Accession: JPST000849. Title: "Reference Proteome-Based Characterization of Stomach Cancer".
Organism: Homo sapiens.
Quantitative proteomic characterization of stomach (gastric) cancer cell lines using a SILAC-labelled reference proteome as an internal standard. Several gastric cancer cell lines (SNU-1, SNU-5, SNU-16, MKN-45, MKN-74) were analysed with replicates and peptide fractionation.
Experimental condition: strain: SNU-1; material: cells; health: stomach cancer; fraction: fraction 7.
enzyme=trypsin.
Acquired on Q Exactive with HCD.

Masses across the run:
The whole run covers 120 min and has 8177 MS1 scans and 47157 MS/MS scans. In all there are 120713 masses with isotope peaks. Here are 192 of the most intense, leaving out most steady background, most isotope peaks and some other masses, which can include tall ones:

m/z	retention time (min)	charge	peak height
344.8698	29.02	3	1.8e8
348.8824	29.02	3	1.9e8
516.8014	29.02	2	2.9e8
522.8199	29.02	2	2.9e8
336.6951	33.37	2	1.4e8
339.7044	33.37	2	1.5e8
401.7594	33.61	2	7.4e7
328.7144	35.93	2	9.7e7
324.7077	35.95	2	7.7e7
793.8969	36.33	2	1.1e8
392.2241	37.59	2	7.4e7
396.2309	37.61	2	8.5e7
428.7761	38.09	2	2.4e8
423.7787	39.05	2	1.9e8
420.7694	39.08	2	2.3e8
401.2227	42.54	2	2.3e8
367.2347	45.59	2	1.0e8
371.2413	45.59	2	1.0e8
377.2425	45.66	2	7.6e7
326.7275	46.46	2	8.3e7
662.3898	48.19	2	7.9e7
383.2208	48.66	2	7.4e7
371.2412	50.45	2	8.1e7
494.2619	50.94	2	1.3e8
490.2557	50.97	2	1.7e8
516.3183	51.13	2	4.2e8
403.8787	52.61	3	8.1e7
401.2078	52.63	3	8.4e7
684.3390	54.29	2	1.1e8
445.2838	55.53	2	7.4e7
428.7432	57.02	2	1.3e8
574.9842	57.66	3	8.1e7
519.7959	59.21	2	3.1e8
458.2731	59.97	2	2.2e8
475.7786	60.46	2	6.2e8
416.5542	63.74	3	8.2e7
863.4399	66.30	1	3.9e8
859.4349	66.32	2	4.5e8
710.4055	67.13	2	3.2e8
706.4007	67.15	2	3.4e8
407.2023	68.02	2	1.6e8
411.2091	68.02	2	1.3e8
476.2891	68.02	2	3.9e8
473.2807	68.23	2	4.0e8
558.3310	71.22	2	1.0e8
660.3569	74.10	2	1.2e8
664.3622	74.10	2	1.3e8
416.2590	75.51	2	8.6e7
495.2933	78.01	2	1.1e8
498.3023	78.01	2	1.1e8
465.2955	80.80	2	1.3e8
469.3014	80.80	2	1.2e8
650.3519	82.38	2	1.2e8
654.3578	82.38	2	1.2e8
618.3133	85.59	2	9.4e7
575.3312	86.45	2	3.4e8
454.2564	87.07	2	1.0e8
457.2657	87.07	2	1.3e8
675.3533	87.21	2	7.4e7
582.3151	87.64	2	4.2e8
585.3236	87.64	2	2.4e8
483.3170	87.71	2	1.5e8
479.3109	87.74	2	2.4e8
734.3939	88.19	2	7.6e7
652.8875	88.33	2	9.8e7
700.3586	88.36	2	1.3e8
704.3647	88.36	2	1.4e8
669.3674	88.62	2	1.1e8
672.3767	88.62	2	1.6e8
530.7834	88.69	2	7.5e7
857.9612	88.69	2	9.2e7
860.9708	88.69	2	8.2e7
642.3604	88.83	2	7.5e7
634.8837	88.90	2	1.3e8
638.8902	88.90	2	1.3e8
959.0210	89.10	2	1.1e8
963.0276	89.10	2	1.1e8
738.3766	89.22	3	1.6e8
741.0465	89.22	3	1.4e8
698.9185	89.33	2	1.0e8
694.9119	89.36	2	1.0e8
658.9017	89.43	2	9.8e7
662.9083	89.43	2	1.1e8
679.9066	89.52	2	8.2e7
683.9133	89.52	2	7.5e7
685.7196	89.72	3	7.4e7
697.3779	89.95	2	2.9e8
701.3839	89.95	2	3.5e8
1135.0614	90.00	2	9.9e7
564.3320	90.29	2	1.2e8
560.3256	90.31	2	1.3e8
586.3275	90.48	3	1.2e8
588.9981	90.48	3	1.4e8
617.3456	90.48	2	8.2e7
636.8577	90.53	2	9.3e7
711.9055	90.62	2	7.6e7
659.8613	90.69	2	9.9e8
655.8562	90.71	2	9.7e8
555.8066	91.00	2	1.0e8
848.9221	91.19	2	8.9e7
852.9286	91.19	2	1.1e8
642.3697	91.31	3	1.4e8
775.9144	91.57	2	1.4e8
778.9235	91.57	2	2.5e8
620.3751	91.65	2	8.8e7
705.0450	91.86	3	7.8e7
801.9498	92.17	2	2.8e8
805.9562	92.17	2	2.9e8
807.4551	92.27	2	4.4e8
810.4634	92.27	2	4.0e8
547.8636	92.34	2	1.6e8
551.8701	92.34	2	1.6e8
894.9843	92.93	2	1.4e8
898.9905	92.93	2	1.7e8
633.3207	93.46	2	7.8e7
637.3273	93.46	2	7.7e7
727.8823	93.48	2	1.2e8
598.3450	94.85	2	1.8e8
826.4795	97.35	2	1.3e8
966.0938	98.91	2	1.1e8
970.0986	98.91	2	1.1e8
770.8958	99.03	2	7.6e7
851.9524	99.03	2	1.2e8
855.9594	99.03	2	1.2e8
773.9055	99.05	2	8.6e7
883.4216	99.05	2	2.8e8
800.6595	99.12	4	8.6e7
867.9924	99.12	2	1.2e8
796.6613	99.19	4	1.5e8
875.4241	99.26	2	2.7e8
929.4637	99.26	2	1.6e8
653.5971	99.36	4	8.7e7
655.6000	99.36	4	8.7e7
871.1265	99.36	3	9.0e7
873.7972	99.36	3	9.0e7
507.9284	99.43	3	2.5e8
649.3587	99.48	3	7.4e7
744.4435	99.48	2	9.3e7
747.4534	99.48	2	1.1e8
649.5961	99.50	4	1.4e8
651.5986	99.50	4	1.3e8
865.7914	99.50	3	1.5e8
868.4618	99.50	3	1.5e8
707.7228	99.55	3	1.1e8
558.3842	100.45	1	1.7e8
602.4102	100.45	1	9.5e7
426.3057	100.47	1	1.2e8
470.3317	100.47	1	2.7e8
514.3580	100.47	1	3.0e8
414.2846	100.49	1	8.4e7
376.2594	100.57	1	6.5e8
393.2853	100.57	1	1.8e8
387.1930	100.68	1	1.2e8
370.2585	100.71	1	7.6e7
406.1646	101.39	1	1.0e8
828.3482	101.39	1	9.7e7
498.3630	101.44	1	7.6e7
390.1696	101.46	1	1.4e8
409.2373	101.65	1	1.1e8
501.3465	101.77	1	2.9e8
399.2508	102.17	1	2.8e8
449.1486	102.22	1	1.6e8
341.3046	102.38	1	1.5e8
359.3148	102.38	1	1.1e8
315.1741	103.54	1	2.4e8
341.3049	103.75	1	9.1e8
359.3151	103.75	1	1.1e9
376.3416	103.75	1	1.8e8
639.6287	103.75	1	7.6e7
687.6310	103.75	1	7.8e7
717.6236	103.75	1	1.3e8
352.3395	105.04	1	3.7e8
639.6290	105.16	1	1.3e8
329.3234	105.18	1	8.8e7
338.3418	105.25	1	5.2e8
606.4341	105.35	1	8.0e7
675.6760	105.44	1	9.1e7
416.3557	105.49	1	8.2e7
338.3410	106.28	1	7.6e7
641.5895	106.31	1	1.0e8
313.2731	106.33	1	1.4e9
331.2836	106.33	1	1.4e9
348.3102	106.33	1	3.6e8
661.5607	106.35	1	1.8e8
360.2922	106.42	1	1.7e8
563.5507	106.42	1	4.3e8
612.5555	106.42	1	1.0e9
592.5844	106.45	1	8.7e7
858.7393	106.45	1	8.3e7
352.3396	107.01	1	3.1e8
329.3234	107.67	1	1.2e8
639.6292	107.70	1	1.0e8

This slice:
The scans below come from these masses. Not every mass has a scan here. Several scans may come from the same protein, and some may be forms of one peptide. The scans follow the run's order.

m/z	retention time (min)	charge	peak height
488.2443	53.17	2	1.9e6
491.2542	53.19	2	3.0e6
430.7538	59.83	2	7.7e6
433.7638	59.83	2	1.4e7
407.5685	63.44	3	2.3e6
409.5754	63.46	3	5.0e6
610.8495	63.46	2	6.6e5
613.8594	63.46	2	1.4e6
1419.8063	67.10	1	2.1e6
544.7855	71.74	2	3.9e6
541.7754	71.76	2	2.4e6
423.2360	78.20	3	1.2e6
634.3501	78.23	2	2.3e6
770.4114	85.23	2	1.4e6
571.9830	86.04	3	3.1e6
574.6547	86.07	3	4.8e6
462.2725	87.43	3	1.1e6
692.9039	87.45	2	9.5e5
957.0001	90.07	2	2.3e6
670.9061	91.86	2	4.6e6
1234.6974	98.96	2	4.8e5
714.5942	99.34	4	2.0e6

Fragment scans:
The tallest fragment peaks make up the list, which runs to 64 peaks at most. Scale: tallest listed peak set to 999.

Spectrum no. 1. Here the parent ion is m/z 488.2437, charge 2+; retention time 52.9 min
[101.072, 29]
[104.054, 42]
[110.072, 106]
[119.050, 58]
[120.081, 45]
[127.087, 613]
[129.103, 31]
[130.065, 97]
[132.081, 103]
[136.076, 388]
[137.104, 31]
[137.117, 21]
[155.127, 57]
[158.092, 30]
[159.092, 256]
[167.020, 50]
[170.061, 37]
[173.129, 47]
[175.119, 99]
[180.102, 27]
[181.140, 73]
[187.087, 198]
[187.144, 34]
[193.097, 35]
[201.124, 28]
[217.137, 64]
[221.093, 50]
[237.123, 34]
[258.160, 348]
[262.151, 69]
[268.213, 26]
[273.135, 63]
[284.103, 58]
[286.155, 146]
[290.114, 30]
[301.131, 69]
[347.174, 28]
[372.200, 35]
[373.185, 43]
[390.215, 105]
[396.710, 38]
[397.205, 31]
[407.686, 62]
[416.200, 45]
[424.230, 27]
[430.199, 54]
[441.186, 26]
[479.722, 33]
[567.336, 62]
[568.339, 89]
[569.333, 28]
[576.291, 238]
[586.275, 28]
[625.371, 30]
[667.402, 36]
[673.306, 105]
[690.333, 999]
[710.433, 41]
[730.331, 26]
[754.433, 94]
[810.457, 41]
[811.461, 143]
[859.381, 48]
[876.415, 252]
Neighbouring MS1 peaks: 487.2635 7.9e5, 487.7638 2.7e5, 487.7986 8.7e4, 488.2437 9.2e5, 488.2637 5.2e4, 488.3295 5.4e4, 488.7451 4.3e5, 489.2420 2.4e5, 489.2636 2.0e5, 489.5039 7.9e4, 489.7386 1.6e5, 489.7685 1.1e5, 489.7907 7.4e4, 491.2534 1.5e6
Leading candidate: VWNWQSR [99%]
Protein: Coatomer subunit alpha (COPA, P53621)
Annotated peaks: {"y5": 690.333, "a2": 258.160, "W immonium": 159.092, "y6": 876.415, "y4": 576.291, "b2": 286.155, "y5-NH3": 673.306, "y3": 390.215, "y1": 175.119, "y2": 262.151, "internal-WN": 301.131, "internal-WN-CO": 273.135, "y6-NH3++": 430.199, "y6-NH3": 859.381, "y3-NH3": 373.185, "a3": 372.200, "y1-NH3": 158.092, "Q immonium": 101.072, "b4": 586.275}

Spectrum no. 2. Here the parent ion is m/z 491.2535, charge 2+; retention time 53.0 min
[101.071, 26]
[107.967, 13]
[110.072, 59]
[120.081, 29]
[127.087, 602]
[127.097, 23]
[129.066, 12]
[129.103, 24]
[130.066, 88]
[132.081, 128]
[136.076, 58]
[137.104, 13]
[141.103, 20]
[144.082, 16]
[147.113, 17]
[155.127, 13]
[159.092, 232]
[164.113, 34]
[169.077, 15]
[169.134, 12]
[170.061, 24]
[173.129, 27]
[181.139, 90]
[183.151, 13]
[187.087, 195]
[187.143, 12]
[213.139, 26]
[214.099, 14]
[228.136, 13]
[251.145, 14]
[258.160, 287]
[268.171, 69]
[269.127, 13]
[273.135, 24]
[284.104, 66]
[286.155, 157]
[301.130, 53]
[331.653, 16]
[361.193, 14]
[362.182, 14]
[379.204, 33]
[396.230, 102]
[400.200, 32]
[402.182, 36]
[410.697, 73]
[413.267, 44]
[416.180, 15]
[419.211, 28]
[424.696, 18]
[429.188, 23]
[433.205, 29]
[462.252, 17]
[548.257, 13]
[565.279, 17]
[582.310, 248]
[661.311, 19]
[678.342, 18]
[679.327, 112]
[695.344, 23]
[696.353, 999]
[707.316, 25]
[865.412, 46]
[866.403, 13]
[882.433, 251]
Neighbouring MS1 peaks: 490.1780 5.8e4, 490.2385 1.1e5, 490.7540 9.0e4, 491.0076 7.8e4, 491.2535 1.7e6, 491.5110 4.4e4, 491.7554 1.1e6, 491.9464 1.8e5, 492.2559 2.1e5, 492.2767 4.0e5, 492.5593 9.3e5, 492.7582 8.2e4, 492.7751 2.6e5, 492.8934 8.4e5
Compared with scan 1, this peptide measures about 6.02 Da heavier. Recurring here: that scan's b2. Shifted by that mass: that scan's y1 to 181.139, y2 to 268.171, y3 to 396.230, y4 to 582.310, y5 to 696.353.
Leading candidate: VWNWQSR[Label:13C(6)] [99%]
Protein: Coatomer subunit alpha (COPA, P53621)
Annotated peaks: {"y5": 696.353, "a2": 258.160, "y6": 882.433, "y4": 582.310, "W immonium": 159.092, "b2": 286.155, "y5-NH3": 679.327, "y3": 396.230, "y1": 181.139, "y2": 268.171, "internal-WN": 301.130, "y6-NH3": 865.412, "y1-NH3": 164.113, "y3-NH3": 379.204, "b3": 400.200, "y6-NH3++": 433.205, "Q immonium": 101.071, "internal-WN-CO": 273.135, "internal-NWQ": 429.188, "y5-H2O": 678.342, "y4-NH3": 565.279, "y2-NH3": 251.145}

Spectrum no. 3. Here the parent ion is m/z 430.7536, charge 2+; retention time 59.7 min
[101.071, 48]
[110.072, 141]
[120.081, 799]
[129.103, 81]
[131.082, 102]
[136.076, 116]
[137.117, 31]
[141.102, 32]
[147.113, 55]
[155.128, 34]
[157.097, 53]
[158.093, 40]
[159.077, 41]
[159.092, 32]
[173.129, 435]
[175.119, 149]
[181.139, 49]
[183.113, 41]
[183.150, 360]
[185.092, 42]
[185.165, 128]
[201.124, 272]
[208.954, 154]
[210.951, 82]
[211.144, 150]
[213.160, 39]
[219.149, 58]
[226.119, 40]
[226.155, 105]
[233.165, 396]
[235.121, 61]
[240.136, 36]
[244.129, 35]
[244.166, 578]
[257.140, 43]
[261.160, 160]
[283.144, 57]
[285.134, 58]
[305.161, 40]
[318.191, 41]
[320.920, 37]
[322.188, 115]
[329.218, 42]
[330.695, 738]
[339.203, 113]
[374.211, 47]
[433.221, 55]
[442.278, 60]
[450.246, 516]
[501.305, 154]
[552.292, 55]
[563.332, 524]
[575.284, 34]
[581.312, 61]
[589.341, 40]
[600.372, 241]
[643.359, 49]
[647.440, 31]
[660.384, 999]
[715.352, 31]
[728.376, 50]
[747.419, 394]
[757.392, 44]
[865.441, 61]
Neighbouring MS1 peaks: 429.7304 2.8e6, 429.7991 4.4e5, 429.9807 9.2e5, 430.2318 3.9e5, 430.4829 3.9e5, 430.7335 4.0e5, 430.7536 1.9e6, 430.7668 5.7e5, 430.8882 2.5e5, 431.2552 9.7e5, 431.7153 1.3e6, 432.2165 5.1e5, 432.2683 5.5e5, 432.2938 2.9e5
Leading candidate: ISPLQFR [95%]
Protein: Coatomer subunit alpha (COPA, P53621) (or a close relative)
Annotated peaks: {"y5": 660.384, "F immonium": 120.081, "y5++": 330.695, "y4": 563.332, "y3": 450.246, "a2": 173.129, "y6": 747.419, "internal-PL-CO": 183.150, "b2": 201.124, "internal-PL": 211.144, "y1": 175.119, "y2": 322.188, "internal-PLQ": 339.203, "y3-NH3": 433.221, "internal-SP-CO": 157.097, "y5-NH3": 643.359, "Q immonium": 101.071, "y6++": 374.211, "internal-SP": 185.092, "b2-H2O": 183.113, "y2-NH3": 305.161, "y1-NH3": 158.093}

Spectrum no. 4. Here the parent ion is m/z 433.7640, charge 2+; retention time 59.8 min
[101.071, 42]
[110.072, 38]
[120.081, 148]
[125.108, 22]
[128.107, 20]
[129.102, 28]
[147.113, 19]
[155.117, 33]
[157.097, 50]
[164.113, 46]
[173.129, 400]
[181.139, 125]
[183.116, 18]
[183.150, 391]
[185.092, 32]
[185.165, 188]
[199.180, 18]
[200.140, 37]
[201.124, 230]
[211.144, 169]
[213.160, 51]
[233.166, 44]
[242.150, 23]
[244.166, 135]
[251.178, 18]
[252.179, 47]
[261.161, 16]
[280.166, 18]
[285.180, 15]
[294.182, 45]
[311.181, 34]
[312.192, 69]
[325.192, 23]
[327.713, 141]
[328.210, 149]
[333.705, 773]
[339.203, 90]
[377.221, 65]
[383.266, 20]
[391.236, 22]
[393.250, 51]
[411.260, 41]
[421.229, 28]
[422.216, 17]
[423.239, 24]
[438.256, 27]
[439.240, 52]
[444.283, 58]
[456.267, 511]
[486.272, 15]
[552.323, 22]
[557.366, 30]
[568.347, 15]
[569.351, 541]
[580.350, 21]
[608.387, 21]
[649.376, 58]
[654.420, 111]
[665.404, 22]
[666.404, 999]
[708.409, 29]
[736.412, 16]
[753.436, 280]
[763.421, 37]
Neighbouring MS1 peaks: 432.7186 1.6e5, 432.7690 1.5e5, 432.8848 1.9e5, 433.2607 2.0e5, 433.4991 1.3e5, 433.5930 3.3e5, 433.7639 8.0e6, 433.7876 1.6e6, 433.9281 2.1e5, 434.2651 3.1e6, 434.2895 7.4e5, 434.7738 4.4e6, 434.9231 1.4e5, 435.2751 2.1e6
Compared with scan 3, the neutral mass is about 6.02 Da heavier. Shared peaks include scan 3's b2. Shifted by that mass: that scan's y1 to 181.139, y2 to 328.210, y3 to 456.267, y4 to 569.351, y5 to 666.404.
Leading candidate: ISPLQFR[Label:13C(6)] [98%]
Protein: Coatomer subunit alpha (COPA, P53621) (or a close relative)
Annotated peaks: {"y5": 666.404, "y5++": 333.705, "y4": 569.351, "y3": 456.267, "a2": 173.129, "internal-PL-CO": 183.150, "y6": 753.436, "b2": 201.124, "internal-PL": 211.144, "y2": 328.210, "F immonium": 120.081, "y1": 181.139, "internal-PLQ": 339.203, "y6++": 377.221, "y5-NH3": 649.376, "y3-NH3": 439.240, "b4-H2O": 393.250, "internal-SP-CO": 157.097, "y1-NH3": 164.113, "Q immonium": 101.071, "b4": 411.260, "y2-NH3": 311.181, "internal-SP": 185.092, "y3-H2O": 438.256, "internal-LQ": 242.150, "y5-NH3++": 325.192, "y4-NH3": 552.323, "a4": 383.266, "b3-H2O": 280.166, "b2-H2O": 183.116, "y6-NH3": 736.412, "internal-PLQF": 486.272, "y4++": 285.180}

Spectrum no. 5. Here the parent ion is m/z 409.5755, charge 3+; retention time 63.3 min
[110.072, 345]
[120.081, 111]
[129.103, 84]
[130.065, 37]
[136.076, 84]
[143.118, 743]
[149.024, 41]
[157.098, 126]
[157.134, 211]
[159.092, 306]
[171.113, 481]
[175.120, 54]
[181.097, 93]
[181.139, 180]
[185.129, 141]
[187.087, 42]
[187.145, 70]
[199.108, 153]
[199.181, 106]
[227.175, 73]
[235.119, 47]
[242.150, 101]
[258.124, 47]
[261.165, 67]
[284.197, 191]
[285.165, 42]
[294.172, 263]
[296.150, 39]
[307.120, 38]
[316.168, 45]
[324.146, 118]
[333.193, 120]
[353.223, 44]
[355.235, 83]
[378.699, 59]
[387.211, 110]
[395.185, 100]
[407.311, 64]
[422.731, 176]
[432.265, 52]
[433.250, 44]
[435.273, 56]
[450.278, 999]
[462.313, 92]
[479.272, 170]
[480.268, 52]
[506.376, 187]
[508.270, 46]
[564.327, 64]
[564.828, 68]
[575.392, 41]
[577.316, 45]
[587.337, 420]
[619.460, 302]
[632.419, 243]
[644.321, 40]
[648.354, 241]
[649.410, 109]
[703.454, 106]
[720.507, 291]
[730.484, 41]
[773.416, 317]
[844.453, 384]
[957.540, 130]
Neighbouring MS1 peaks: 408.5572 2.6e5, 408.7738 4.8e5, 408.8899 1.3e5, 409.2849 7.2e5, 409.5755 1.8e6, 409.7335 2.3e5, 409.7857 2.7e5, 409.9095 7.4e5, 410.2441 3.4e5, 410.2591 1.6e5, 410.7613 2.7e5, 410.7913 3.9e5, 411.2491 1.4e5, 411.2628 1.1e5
Leading candidate: VGIIAWHPTAR[Label:13C(6)] [99%]
Protein: Coronin-1B (CORO1B, Q9BR76)
Annotated peaks: {"y4": 450.278, "internal-GI-CO": 143.118, "internal-GI": 171.113, "y5": 587.337, "y7": 844.453, "H immonium": 110.072, "y6": 773.416, "W immonium": 159.092, "y5++": 294.172, "internal-IA-CO": 157.134, "internal-GII": 284.197, "y1": 181.139, "y7++": 422.731, "y8++": 479.272, "internal-PT": 199.108, "internal-IA": 185.129, "y8": 957.540, "b2": 157.098, "internal-WH": 324.146, "y6++": 387.211, "internal-II-CO": 199.181, "internal-AWH": 395.185, "internal-PT-H2O": 181.097, "a2": 129.103, "internal-GIIA": 355.235, "internal-II": 227.175, "y10++ iso1": 564.828, "y10++": 564.327, "y6-NH3++": 378.699, "y4-H2O": 432.265, "internal-AW": 258.124, "internal-HP": 235.119, "internal-IAWH": 508.270, "y3": 353.223, "y4-NH3": 433.250, "y5-H2O++": 285.165, "internal-WH-CO": 296.150}

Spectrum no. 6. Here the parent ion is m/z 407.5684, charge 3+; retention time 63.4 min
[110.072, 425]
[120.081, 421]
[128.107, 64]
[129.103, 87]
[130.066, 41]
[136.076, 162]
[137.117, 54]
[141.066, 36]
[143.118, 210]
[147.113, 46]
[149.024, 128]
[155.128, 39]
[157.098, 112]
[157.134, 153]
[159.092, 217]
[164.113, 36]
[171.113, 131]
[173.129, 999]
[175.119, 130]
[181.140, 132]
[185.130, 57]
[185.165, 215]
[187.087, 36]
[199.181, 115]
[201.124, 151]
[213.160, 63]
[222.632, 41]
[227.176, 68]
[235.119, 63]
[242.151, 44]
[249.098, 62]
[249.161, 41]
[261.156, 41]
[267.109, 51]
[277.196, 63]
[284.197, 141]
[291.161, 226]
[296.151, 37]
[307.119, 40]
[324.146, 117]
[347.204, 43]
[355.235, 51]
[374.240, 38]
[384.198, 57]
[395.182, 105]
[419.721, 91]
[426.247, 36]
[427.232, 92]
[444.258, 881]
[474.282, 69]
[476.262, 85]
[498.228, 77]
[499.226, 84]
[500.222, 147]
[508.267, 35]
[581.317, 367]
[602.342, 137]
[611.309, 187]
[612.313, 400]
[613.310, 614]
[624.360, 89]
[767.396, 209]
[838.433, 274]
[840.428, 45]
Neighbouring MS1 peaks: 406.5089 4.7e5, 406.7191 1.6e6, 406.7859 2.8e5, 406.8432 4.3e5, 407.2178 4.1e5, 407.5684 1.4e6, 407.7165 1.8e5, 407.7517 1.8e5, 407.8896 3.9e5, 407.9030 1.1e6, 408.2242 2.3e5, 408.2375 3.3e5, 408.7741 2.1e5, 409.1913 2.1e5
Compared with scan 5, the neutral mass is about 6.02 Da lighter. The peaks in common include that scan's b2. Moved by the same mass, divided by the ion's charge: that scan's y1 to 175.119, y3 to 347.204, y4 to 444.258, y5 to 581.317, y5++ to 291.161.
Leading candidate: VGIIAWHPTAR [99%]
Protein: Coronin-1B (CORO1B, Q9BR76)
Annotated peaks: {"y4": 444.258, "H immonium": 110.072, "y5": 581.317, "y7": 838.433, "y5++": 291.161, "W immonium": 159.092, "y6": 767.396, "internal-GII": 284.197, "y1": 175.119, "b2": 157.098, "internal-AWH": 395.182, "y4-NH3": 427.232, "y7++": 419.721, "a2": 129.103, "y8++": 476.262, "y6++": 384.198, "internal-GIIA": 355.235, "y3": 347.204, "y4++": 222.632, "y4-H2O": 426.247, "internal-IAWH": 508.267}

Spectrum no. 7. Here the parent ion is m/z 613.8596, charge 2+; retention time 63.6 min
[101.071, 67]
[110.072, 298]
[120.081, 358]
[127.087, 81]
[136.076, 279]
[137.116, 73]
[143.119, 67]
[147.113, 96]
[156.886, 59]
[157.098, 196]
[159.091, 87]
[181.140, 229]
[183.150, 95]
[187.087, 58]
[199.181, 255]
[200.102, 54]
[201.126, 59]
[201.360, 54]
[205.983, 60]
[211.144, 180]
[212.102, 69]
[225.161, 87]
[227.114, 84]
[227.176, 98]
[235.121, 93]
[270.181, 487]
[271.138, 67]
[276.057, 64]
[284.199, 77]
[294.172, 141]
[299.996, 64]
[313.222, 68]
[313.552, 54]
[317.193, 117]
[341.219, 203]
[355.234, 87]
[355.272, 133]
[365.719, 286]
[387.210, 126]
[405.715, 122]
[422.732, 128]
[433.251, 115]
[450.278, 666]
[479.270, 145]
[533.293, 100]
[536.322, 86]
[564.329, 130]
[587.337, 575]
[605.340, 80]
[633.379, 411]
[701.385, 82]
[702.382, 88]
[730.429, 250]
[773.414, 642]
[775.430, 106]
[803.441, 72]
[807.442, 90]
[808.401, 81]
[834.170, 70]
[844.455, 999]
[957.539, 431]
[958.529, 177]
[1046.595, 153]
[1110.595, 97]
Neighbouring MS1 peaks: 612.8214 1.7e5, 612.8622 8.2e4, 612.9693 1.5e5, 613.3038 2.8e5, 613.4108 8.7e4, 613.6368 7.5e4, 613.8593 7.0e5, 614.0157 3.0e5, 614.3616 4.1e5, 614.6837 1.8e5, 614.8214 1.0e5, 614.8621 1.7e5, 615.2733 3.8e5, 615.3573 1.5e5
Same neutral mass as scan 5, in a different charge state and at about the same time. Shared peaks include that scan's y5++, y6, y6++, y7, y7++, y8, y8++ and y10++.
Leading candidate: VGIIAWHPTAR[Label:13C(6)] [99%]
Protein: Coronin-1B (CORO1B, Q9BR76)
Annotated peaks: {"y7": 844.455, "y4": 450.278, "y6": 773.414, "y5": 587.337, "b3": 270.181, "y8": 957.539, "H immonium": 110.072, "internal-II-CO": 199.181, "y1": 181.140, "b2": 157.098, "b10": 1046.595, "y8++": 479.270, "y5++": 294.172, "y10++": 564.329, "y7++": 422.732, "y6++": 387.210, "y4-NH3": 433.251, "internal-II": 227.176, "internal-HP": 235.121, "W immonium": 159.091, "internal-GIIA": 355.234, "precursor-NH3++": 605.340, "internal-GII": 284.199}

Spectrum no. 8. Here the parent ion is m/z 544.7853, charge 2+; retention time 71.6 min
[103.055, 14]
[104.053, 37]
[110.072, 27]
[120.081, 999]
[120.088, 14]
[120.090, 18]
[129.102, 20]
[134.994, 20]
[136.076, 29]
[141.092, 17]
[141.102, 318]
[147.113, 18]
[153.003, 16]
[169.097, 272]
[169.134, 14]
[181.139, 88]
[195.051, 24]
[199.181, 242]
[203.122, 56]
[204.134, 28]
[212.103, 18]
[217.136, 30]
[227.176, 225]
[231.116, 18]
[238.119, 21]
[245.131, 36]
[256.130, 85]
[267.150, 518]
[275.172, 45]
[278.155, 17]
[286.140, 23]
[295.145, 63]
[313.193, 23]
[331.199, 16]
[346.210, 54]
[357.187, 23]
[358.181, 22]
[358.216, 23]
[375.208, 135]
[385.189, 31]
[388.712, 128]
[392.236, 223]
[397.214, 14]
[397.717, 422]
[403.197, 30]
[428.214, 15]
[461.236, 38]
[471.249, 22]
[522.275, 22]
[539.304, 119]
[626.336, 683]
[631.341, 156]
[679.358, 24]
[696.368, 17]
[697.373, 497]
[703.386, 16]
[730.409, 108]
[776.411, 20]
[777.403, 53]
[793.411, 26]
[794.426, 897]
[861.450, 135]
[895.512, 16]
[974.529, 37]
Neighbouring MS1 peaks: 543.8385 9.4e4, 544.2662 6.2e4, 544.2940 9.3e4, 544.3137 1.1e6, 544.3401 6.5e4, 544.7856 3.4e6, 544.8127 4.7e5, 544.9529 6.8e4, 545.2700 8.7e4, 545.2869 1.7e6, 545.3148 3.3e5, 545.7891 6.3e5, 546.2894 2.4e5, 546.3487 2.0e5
Leading candidate: FFPASFPNR[Label:13C(6)] [99%]
Protein: Signal peptide peptidase (HM13, Q8TCT9)
Annotated peaks: {"F immonium": 120.081, "y7": 794.426, "y5": 626.336, "a2": 267.150, "y6": 697.373, "y7++": 397.717, "internal-PA-CO": 141.102, "internal-PA": 169.097, "y3": 392.236, "y3-NH3": 375.208, "y7-H2O++": 388.712, "y4": 539.304, "y1": 181.139, "internal-PAS": 256.130, "b2": 295.145, "y7-NH3": 777.403, "internal-FP": 245.131, "internal-FPAS": 403.197, "internal-FP-CO": 217.136, "y6-H2O": 679.358, "y4-NH3": 522.275, "y8++": 471.249, "internal-PAS-H2O": 238.119, "y7-H2O": 776.411, "internal-PN": 212.103, "y2-NH3": 278.155}

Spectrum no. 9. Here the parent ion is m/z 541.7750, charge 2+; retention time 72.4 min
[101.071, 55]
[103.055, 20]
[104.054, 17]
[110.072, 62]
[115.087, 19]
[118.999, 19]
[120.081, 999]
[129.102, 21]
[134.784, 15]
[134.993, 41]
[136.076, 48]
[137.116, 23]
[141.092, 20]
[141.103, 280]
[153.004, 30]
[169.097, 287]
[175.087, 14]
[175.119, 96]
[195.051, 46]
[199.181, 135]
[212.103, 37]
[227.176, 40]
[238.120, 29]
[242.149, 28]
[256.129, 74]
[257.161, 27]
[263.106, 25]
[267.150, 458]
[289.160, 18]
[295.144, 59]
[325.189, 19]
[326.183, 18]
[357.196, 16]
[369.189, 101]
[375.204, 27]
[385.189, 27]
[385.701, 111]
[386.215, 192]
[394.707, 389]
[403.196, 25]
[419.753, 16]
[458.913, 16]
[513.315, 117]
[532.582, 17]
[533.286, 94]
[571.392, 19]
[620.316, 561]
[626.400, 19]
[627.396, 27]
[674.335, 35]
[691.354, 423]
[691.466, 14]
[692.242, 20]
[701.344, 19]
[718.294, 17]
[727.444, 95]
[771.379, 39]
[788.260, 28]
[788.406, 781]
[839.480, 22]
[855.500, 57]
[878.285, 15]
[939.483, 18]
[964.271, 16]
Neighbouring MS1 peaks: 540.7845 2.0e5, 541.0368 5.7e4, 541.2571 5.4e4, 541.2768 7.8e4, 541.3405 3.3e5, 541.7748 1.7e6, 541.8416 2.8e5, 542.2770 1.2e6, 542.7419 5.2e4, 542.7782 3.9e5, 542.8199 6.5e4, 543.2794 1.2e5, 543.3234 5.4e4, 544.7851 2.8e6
Compared with scan 8, the neutral mass is about 6.02 Da lighter. Shared peaks include scan 8's b2. Shifted by that mass: that scan's y1 to 175.119, y3 to 386.215, y4 to 533.286, y5 to 620.316, y6 to 691.354.
Leading candidate: FFPASFPNR [99%]
Protein: Signal peptide peptidase (HM13, Q8TCT9)
Annotated peaks: {"F immonium": 120.081, "y7": 788.406, "y5": 620.316, "y6": 691.354, "y7++": 394.707, "internal-PA": 169.097, "internal-PA-CO": 141.103, "y3": 386.215, "y7-H2O++": 385.701, "y3-NH3": 369.189, "y1": 175.119, "y4": 533.286, "internal-PAS": 256.129, "b2": 295.144, "y7-NH3": 771.379, "internal-PN": 212.103, "internal-PAS-H2O": 238.120, "internal-FPAS": 403.196, "y2": 289.160}

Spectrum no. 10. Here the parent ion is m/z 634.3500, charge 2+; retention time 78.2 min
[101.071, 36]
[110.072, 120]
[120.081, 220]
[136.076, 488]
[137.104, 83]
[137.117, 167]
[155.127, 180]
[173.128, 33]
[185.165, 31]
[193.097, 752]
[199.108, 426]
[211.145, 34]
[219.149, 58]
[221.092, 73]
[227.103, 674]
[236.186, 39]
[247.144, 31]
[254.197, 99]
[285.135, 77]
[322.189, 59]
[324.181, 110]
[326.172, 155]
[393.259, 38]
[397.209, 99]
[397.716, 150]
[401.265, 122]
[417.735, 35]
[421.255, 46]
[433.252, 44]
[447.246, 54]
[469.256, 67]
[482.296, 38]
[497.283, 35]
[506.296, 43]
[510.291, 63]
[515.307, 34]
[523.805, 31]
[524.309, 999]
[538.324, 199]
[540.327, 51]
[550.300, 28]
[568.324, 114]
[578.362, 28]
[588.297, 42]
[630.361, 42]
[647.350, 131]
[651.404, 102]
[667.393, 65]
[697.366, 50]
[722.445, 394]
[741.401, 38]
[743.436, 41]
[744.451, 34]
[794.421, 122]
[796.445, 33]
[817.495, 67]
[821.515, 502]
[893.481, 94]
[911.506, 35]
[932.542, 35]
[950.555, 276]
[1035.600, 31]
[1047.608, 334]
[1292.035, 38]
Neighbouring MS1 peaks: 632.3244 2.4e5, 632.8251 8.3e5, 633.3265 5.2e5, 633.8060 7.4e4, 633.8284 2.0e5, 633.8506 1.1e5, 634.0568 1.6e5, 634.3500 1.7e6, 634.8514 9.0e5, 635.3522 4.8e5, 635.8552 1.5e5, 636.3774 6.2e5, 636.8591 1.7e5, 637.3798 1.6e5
Leading candidate: GYPEVALHFVK[Label:13C(6)15N(2)] [99%]
Protein: Coatomer subunit alpha (COPA, P53621)
Annotated peaks: {"y9++": 524.309, "a2": 193.097, "internal-PE": 227.103, "y7": 821.515, "Y immonium": 136.076, "internal-PE-CO": 199.108, "y6": 722.445, "y9": 1047.608, "y8": 950.555, "F immonium": 120.081, "y4": 538.324, "y1": 155.127, "y1-H2O": 137.117, "internal-PEV": 326.172, "internal-PEVALH": 647.350, "y3": 401.265, "H immonium": 110.072, "y5": 651.404, "y2": 254.197, "internal-PEVA": 397.209, "internal-HF": 285.135, "b2": 221.092, "internal-ALHF": 469.256, "internal-PEVAL": 510.291, "internal-ALH": 322.189, "internal-FV-CO": 219.149, "internal-VALH": 421.255, "y2-H2O": 236.186, "y8-H2O": 932.542, "y9-H2O++": 515.307, "internal-FV": 247.144}

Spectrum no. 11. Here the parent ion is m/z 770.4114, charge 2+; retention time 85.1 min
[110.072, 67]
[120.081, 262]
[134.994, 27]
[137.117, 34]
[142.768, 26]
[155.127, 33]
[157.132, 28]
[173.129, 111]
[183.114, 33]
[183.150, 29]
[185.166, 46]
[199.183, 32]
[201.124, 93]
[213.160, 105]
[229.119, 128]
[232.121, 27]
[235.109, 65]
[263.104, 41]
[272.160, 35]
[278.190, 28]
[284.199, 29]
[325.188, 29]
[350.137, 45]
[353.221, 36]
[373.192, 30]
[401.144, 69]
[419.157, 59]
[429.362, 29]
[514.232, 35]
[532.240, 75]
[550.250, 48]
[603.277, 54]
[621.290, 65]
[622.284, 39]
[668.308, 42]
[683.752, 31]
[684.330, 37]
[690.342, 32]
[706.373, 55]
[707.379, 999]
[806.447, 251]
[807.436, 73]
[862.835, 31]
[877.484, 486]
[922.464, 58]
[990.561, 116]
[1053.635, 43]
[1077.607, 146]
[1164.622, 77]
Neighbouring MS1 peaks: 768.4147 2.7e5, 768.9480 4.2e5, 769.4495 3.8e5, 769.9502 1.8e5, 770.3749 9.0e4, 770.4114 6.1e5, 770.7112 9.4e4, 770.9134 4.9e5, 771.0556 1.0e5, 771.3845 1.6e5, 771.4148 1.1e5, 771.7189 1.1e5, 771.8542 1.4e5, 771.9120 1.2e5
Leading candidate: IDFSSIAVPGTSSPR[Label:13C(6)] [99%]
Protein: Protein DDI1 homolog 2 (DDI2, Q5TDH0)
Annotated peaks: {"y7": 707.379, "y9": 877.484, "F immonium": 120.081, "y8": 806.447, "y11": 1077.607, "b2": 229.119, "y10": 990.561, "a2": 201.124, "y12": 1164.622, "b5-H2O": 532.240, "internal-FS": 235.109, "b5": 550.250, "internal-DFS": 350.137, "internal-DF": 263.104, "internal-SIA": 272.160, "internal-IAV": 284.199, "internal-AVPG": 325.188, "y2": 278.190}

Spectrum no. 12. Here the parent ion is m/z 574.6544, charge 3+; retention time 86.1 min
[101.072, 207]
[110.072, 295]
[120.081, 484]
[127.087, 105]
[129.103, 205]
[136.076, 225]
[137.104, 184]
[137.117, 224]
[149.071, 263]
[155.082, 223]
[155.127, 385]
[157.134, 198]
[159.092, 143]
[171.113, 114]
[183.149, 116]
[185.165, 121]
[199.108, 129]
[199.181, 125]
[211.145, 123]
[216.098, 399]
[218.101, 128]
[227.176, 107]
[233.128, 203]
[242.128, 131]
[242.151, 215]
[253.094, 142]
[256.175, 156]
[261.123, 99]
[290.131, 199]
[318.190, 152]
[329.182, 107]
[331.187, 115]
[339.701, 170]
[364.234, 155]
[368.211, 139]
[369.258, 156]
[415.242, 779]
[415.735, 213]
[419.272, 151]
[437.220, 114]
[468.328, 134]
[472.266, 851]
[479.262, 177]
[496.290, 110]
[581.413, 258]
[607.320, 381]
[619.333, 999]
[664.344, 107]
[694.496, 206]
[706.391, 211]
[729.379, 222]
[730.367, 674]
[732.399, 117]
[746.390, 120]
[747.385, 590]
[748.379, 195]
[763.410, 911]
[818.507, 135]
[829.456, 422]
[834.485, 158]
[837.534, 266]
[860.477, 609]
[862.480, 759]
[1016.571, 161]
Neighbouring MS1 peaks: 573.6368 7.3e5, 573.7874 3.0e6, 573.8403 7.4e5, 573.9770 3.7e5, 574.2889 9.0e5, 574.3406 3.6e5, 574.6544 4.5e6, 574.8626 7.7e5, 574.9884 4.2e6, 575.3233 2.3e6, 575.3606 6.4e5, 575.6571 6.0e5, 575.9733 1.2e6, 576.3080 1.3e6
Leading candidate: LLHDQVGVIQFGPYK[Label:13C(6)15N(2)] [99%]
Protein: Coatomer subunit alpha (COPA, P53621)
Annotated peaks: {"y5": 619.333, "b7": 763.410, "y4": 472.266, "y3": 415.242, "b8": 862.480, "y6-NH3": 730.367, "y7": 860.477, "y6": 747.385, "F immonium": 120.081, "y1": 155.127, "b5": 607.320, "H immonium": 110.072, "Y immonium": 136.076, "y1-H2O": 137.117, "internal-GP": 155.082, "internal-IQ": 242.151, "b6": 706.391, "Q immonium": 101.072, "internal-PY-CO": 233.128, "b4": 479.262, "y9": 1016.571, "a8": 834.485, "b3": 364.234, "y2": 318.190, "internal-HD": 253.094, "a2": 199.181, "b7-NH3": 746.390, "b2": 227.176, "internal-GP-CO": 127.087, "internal-PY": 261.123}

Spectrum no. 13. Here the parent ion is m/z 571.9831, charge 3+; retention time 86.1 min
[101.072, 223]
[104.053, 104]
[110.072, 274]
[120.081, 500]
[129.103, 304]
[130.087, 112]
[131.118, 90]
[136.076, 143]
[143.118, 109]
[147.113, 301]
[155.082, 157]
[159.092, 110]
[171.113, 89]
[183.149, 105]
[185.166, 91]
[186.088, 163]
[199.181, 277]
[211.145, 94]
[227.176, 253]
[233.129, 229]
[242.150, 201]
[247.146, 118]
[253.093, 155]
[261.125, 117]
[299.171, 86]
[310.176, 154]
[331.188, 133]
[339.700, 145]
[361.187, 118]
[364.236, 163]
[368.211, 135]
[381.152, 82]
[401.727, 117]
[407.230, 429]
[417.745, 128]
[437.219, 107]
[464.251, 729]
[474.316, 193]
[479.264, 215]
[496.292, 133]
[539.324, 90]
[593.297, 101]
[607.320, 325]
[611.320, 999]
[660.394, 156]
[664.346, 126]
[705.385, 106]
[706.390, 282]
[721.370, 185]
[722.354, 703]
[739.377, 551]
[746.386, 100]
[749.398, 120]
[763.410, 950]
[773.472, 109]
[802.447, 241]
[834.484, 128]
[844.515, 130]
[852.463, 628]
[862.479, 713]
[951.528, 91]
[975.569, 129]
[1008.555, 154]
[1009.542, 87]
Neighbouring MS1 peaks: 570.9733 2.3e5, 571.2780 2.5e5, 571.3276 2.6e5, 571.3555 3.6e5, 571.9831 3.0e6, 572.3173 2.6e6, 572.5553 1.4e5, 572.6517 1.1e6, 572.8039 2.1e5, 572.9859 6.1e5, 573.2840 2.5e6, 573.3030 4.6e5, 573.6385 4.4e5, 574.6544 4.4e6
Relative to scan 12, the neutral mass is about 8.01 Da lighter. Shared peaks include scan 12's b2, b3, b4, b5, b6, b7 and b8. Moved by the same mass: scan 12's y1 to 147.113, y2 to 310.176, y3 to 407.230, y4 to 464.251, y5 to 611.320.
Leading candidate: LLHDQVGVIQFGPYK [99%]
Protein: Coatomer subunit alpha (COPA, P53621)
Annotated peaks: {"y5": 611.320, "b7": 763.410, "y4": 464.251, "b8": 862.479, "y6-NH3": 722.354, "y7": 852.463, "y6": 739.377, "F immonium": 120.081, "y3": 407.230, "b5": 607.320, "y1-H2O": 129.103, "y1": 147.113, "b6": 706.390, "a2": 199.181, "H immonium": 110.072, "b2": 227.176, "internal-PY-CO": 233.129, "Q immonium": 101.072, "b4": 479.264, "internal-IQ": 242.150, "b3": 364.236, "internal-GP": 155.082, "internal-HD": 253.093, "y9": 1008.555, "y2": 310.176, "Y immonium": 136.076, "b9": 975.569, "a8": 834.484, "internal-PY": 261.125, "y1-NH3": 130.087, "b7-NH3": 746.386, "y8": 951.528, "internal-HDQ": 381.152}

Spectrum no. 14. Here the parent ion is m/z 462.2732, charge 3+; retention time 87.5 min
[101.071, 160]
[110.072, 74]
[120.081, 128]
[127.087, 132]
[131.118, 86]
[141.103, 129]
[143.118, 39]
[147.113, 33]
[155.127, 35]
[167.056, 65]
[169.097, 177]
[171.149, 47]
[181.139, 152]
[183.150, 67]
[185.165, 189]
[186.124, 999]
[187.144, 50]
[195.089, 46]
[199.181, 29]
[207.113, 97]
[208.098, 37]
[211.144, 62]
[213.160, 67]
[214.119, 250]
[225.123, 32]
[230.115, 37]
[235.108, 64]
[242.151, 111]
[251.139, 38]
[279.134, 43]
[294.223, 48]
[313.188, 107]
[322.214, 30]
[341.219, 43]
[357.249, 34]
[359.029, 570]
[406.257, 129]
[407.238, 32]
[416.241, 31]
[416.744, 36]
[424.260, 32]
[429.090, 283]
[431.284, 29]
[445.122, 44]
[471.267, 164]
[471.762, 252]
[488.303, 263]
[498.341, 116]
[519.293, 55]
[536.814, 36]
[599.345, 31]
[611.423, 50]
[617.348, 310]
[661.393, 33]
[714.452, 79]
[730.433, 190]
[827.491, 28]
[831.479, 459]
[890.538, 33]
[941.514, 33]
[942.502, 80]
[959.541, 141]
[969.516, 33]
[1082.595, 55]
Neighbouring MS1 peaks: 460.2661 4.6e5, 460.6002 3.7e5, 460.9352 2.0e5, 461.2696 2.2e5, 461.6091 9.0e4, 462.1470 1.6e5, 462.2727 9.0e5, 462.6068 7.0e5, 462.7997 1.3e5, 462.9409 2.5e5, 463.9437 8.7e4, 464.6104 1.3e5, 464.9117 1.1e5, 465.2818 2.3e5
Leading candidate: NVVLQTLEGHLR[Label:13C(6)] [99%]
Protein: Flotillin-2 (FLOT2, Q14254)
Annotated peaks: {"a2": 186.124, "y7": 831.479, "y5": 617.348, "y4": 488.303, "y8-NH3++": 471.762, "b2": 214.119, "y6": 730.433, "internal-VL-CO": 185.165, "y8-H2O++": 471.267, "Q immonium": 101.071, "y1": 181.139, "y8": 959.541, "internal-LQ": 242.151, "b3": 313.188, "y8-NH3": 942.502, "H immonium": 110.072, "internal-VL": 213.160, "y2": 294.223, "internal-GH": 195.089, "internal-VLQ": 341.219, "internal-QT": 230.115, "y9++": 536.814, "y11+++": 424.260, "y7-H2O++": 407.238, "y7++": 416.241, "y3": 431.284}

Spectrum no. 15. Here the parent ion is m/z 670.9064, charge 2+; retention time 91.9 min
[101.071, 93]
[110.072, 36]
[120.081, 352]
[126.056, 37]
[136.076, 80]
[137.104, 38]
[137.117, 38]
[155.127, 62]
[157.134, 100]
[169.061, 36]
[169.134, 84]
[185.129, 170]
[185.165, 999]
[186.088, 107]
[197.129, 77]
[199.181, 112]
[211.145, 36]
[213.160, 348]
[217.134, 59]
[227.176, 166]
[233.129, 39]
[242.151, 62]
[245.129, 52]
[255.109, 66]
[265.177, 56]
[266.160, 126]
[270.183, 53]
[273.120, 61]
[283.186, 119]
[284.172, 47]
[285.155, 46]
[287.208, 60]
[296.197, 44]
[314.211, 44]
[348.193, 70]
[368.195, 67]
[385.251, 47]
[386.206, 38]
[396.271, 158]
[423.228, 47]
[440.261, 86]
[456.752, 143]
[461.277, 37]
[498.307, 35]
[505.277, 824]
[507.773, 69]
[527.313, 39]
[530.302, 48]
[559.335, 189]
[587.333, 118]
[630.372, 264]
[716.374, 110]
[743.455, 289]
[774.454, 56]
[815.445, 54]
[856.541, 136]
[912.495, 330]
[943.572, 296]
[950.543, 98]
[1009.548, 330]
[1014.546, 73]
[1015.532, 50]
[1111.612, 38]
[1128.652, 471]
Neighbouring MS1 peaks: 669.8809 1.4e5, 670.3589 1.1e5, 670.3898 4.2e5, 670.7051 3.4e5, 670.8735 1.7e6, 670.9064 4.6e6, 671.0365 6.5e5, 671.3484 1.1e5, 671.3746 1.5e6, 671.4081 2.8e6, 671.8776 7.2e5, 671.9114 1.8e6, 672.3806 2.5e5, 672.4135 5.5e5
Leading candidate: LVGQSIIAYLQK[Label:13C(6)15N(2)] [99%]
Protein: Coatomer subunit alpha (COPA, P53621)
Annotated peaks: {"a2": 185.165, "y10": 1128.652, "b2": 213.160, "y8": 943.572, "y6": 743.455, "y5": 630.372, "y4": 559.335, "internal-IA": 185.129, "internal-II": 227.176, "y3": 396.271, "y7": 856.541, "y2-NH3": 266.160, "y2": 283.186, "internal-II-CO": 199.181, "internal-GQ": 186.088, "internal-IA-CO": 157.134, "Q immonium": 101.071, "Y immonium": 136.076, "internal-IAY": 348.193, "internal-GQS-H2O": 255.109, "internal-LQ": 242.151, "y1": 155.127, "internal-GQS": 273.120, "y2-H2O": 265.177, "b3": 270.183, "internal-VGQ": 285.155, "internal-SII": 314.211, "internal-SII-H2O": 296.197, "y9-H2O++": 527.313, "y1-H2O": 137.117, "internal-GQSI": 386.206, "internal-IIAY": 461.277}

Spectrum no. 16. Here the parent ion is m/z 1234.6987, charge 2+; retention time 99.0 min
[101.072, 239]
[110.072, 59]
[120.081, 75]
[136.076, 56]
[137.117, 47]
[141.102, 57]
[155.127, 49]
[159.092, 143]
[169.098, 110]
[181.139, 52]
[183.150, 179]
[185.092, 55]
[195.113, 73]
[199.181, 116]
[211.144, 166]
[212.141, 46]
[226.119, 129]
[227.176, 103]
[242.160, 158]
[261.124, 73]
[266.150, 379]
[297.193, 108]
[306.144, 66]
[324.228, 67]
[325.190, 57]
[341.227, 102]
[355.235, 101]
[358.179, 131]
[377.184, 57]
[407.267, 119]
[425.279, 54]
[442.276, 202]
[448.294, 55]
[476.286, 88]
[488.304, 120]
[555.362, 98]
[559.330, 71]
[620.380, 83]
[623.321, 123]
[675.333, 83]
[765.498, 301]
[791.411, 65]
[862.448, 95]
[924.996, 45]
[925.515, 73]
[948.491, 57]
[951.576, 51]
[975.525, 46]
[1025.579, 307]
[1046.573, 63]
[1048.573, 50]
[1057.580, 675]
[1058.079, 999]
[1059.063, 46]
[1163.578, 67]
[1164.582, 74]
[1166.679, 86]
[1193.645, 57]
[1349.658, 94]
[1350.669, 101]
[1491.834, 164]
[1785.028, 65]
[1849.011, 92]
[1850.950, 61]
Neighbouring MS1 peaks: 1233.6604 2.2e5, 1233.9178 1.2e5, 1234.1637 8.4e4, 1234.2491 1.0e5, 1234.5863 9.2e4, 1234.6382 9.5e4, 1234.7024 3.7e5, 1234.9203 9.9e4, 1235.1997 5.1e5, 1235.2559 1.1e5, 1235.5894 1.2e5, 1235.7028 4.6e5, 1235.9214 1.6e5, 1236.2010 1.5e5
Leading candidate: LLQPPAPIM[Oxidation]PLDTNWPLLTVSK[Label:13C(6)15N(2)] [90%]
Protein: Coatomer subunit alpha (COPA, P53621)
Annotated peaks: {"y19++ iso1": 1058.079, "y19++": 1057.580, "internal-PPA": 266.150, "y19-CH4SO++": 1025.579, "y7": 765.498, "Q immonium": 101.072, "y4": 442.276, "y13": 1491.834, "y2": 242.160, "W immonium": 159.092, "internal-PIM[Oxidation]": 358.179, "internal-PPAPIM[Oxidation]": 623.321, "a2": 199.181, "b2": 227.176, "y3": 341.227, "b3": 355.235, "y5": 555.362, "y16": 1849.011, "internal-PPAPI": 476.286, "y10": 1166.679, "b6": 620.380, "internal-PLL": 324.228, "internal-PLLT": 425.279, "y8": 951.576, "y1": 155.127, "y1-H2O": 137.117}

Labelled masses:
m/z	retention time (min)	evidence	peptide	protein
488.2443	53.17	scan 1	VWNWQSR	COPA
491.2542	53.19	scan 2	VWNWQSR[Label:13C(6)]	COPA
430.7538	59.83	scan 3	ISPLQFR	COPA (or a close relative)
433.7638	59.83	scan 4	ISPLQFR[Label:13C(6)]	COPA (or a close relative)
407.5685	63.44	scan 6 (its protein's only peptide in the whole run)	VGIIAWHPTAR	CORO1B (rests on one peptide)
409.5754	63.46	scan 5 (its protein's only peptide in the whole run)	VGIIAWHPTAR[Label:13C(6)]	CORO1B (rests on one peptide)
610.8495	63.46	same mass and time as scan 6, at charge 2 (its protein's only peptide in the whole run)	VGIIAWHPTAR	CORO1B (rests on one peptide)
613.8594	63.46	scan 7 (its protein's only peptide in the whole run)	VGIIAWHPTAR[Label:13C(6)]	CORO1B (rests on one peptide)
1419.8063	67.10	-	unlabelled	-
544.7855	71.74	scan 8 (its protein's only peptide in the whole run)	FFPASFPNR[Label:13C(6)]	HM13 (rests on one peptide)
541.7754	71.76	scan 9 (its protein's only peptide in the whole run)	FFPASFPNR	HM13 (rests on one peptide)
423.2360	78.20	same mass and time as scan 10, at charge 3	GYPEVALHFVK[Label:13C(6)15N(2)]	COPA
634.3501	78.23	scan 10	GYPEVALHFVK[Label:13C(6)15N(2)]	COPA
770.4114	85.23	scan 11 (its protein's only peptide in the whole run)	IDFSSIAVPGTSSPR[Label:13C(6)]	DDI2 (rests on one peptide)
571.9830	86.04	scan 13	LLHDQVGVIQFGPYK	COPA
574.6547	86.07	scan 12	LLHDQVGVIQFGPYK[Label:13C(6)15N(2)]	COPA
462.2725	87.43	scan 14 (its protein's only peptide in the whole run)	NVVLQTLEGHLR[Label:13C(6)]	FLOT2 (rests on one peptide)
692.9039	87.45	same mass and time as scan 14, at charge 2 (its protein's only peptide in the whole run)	NVVLQTLEGHLR[Label:13C(6)]	FLOT2 (rests on one peptide)
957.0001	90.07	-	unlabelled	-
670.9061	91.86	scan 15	LVGQSIIAYLQK[Label:13C(6)15N(2)]	COPA
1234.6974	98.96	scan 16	LLQPPAPIM[Oxidation]PLDTNWPLLTVSK[Label:13C(6)15N(2)]	COPA
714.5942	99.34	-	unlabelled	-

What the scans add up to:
- Scans 1, 2, 3, 4, 10, 12, 13, 15 and 16: 6 peptides of Coatomer subunit alpha (COPA, P53621). These scans cover residues 119-125, 620-631, 633-643, 794-815, 942-956 and 1218-1224 of its 1224 residues. 1 of the peptides could also come from a close relative.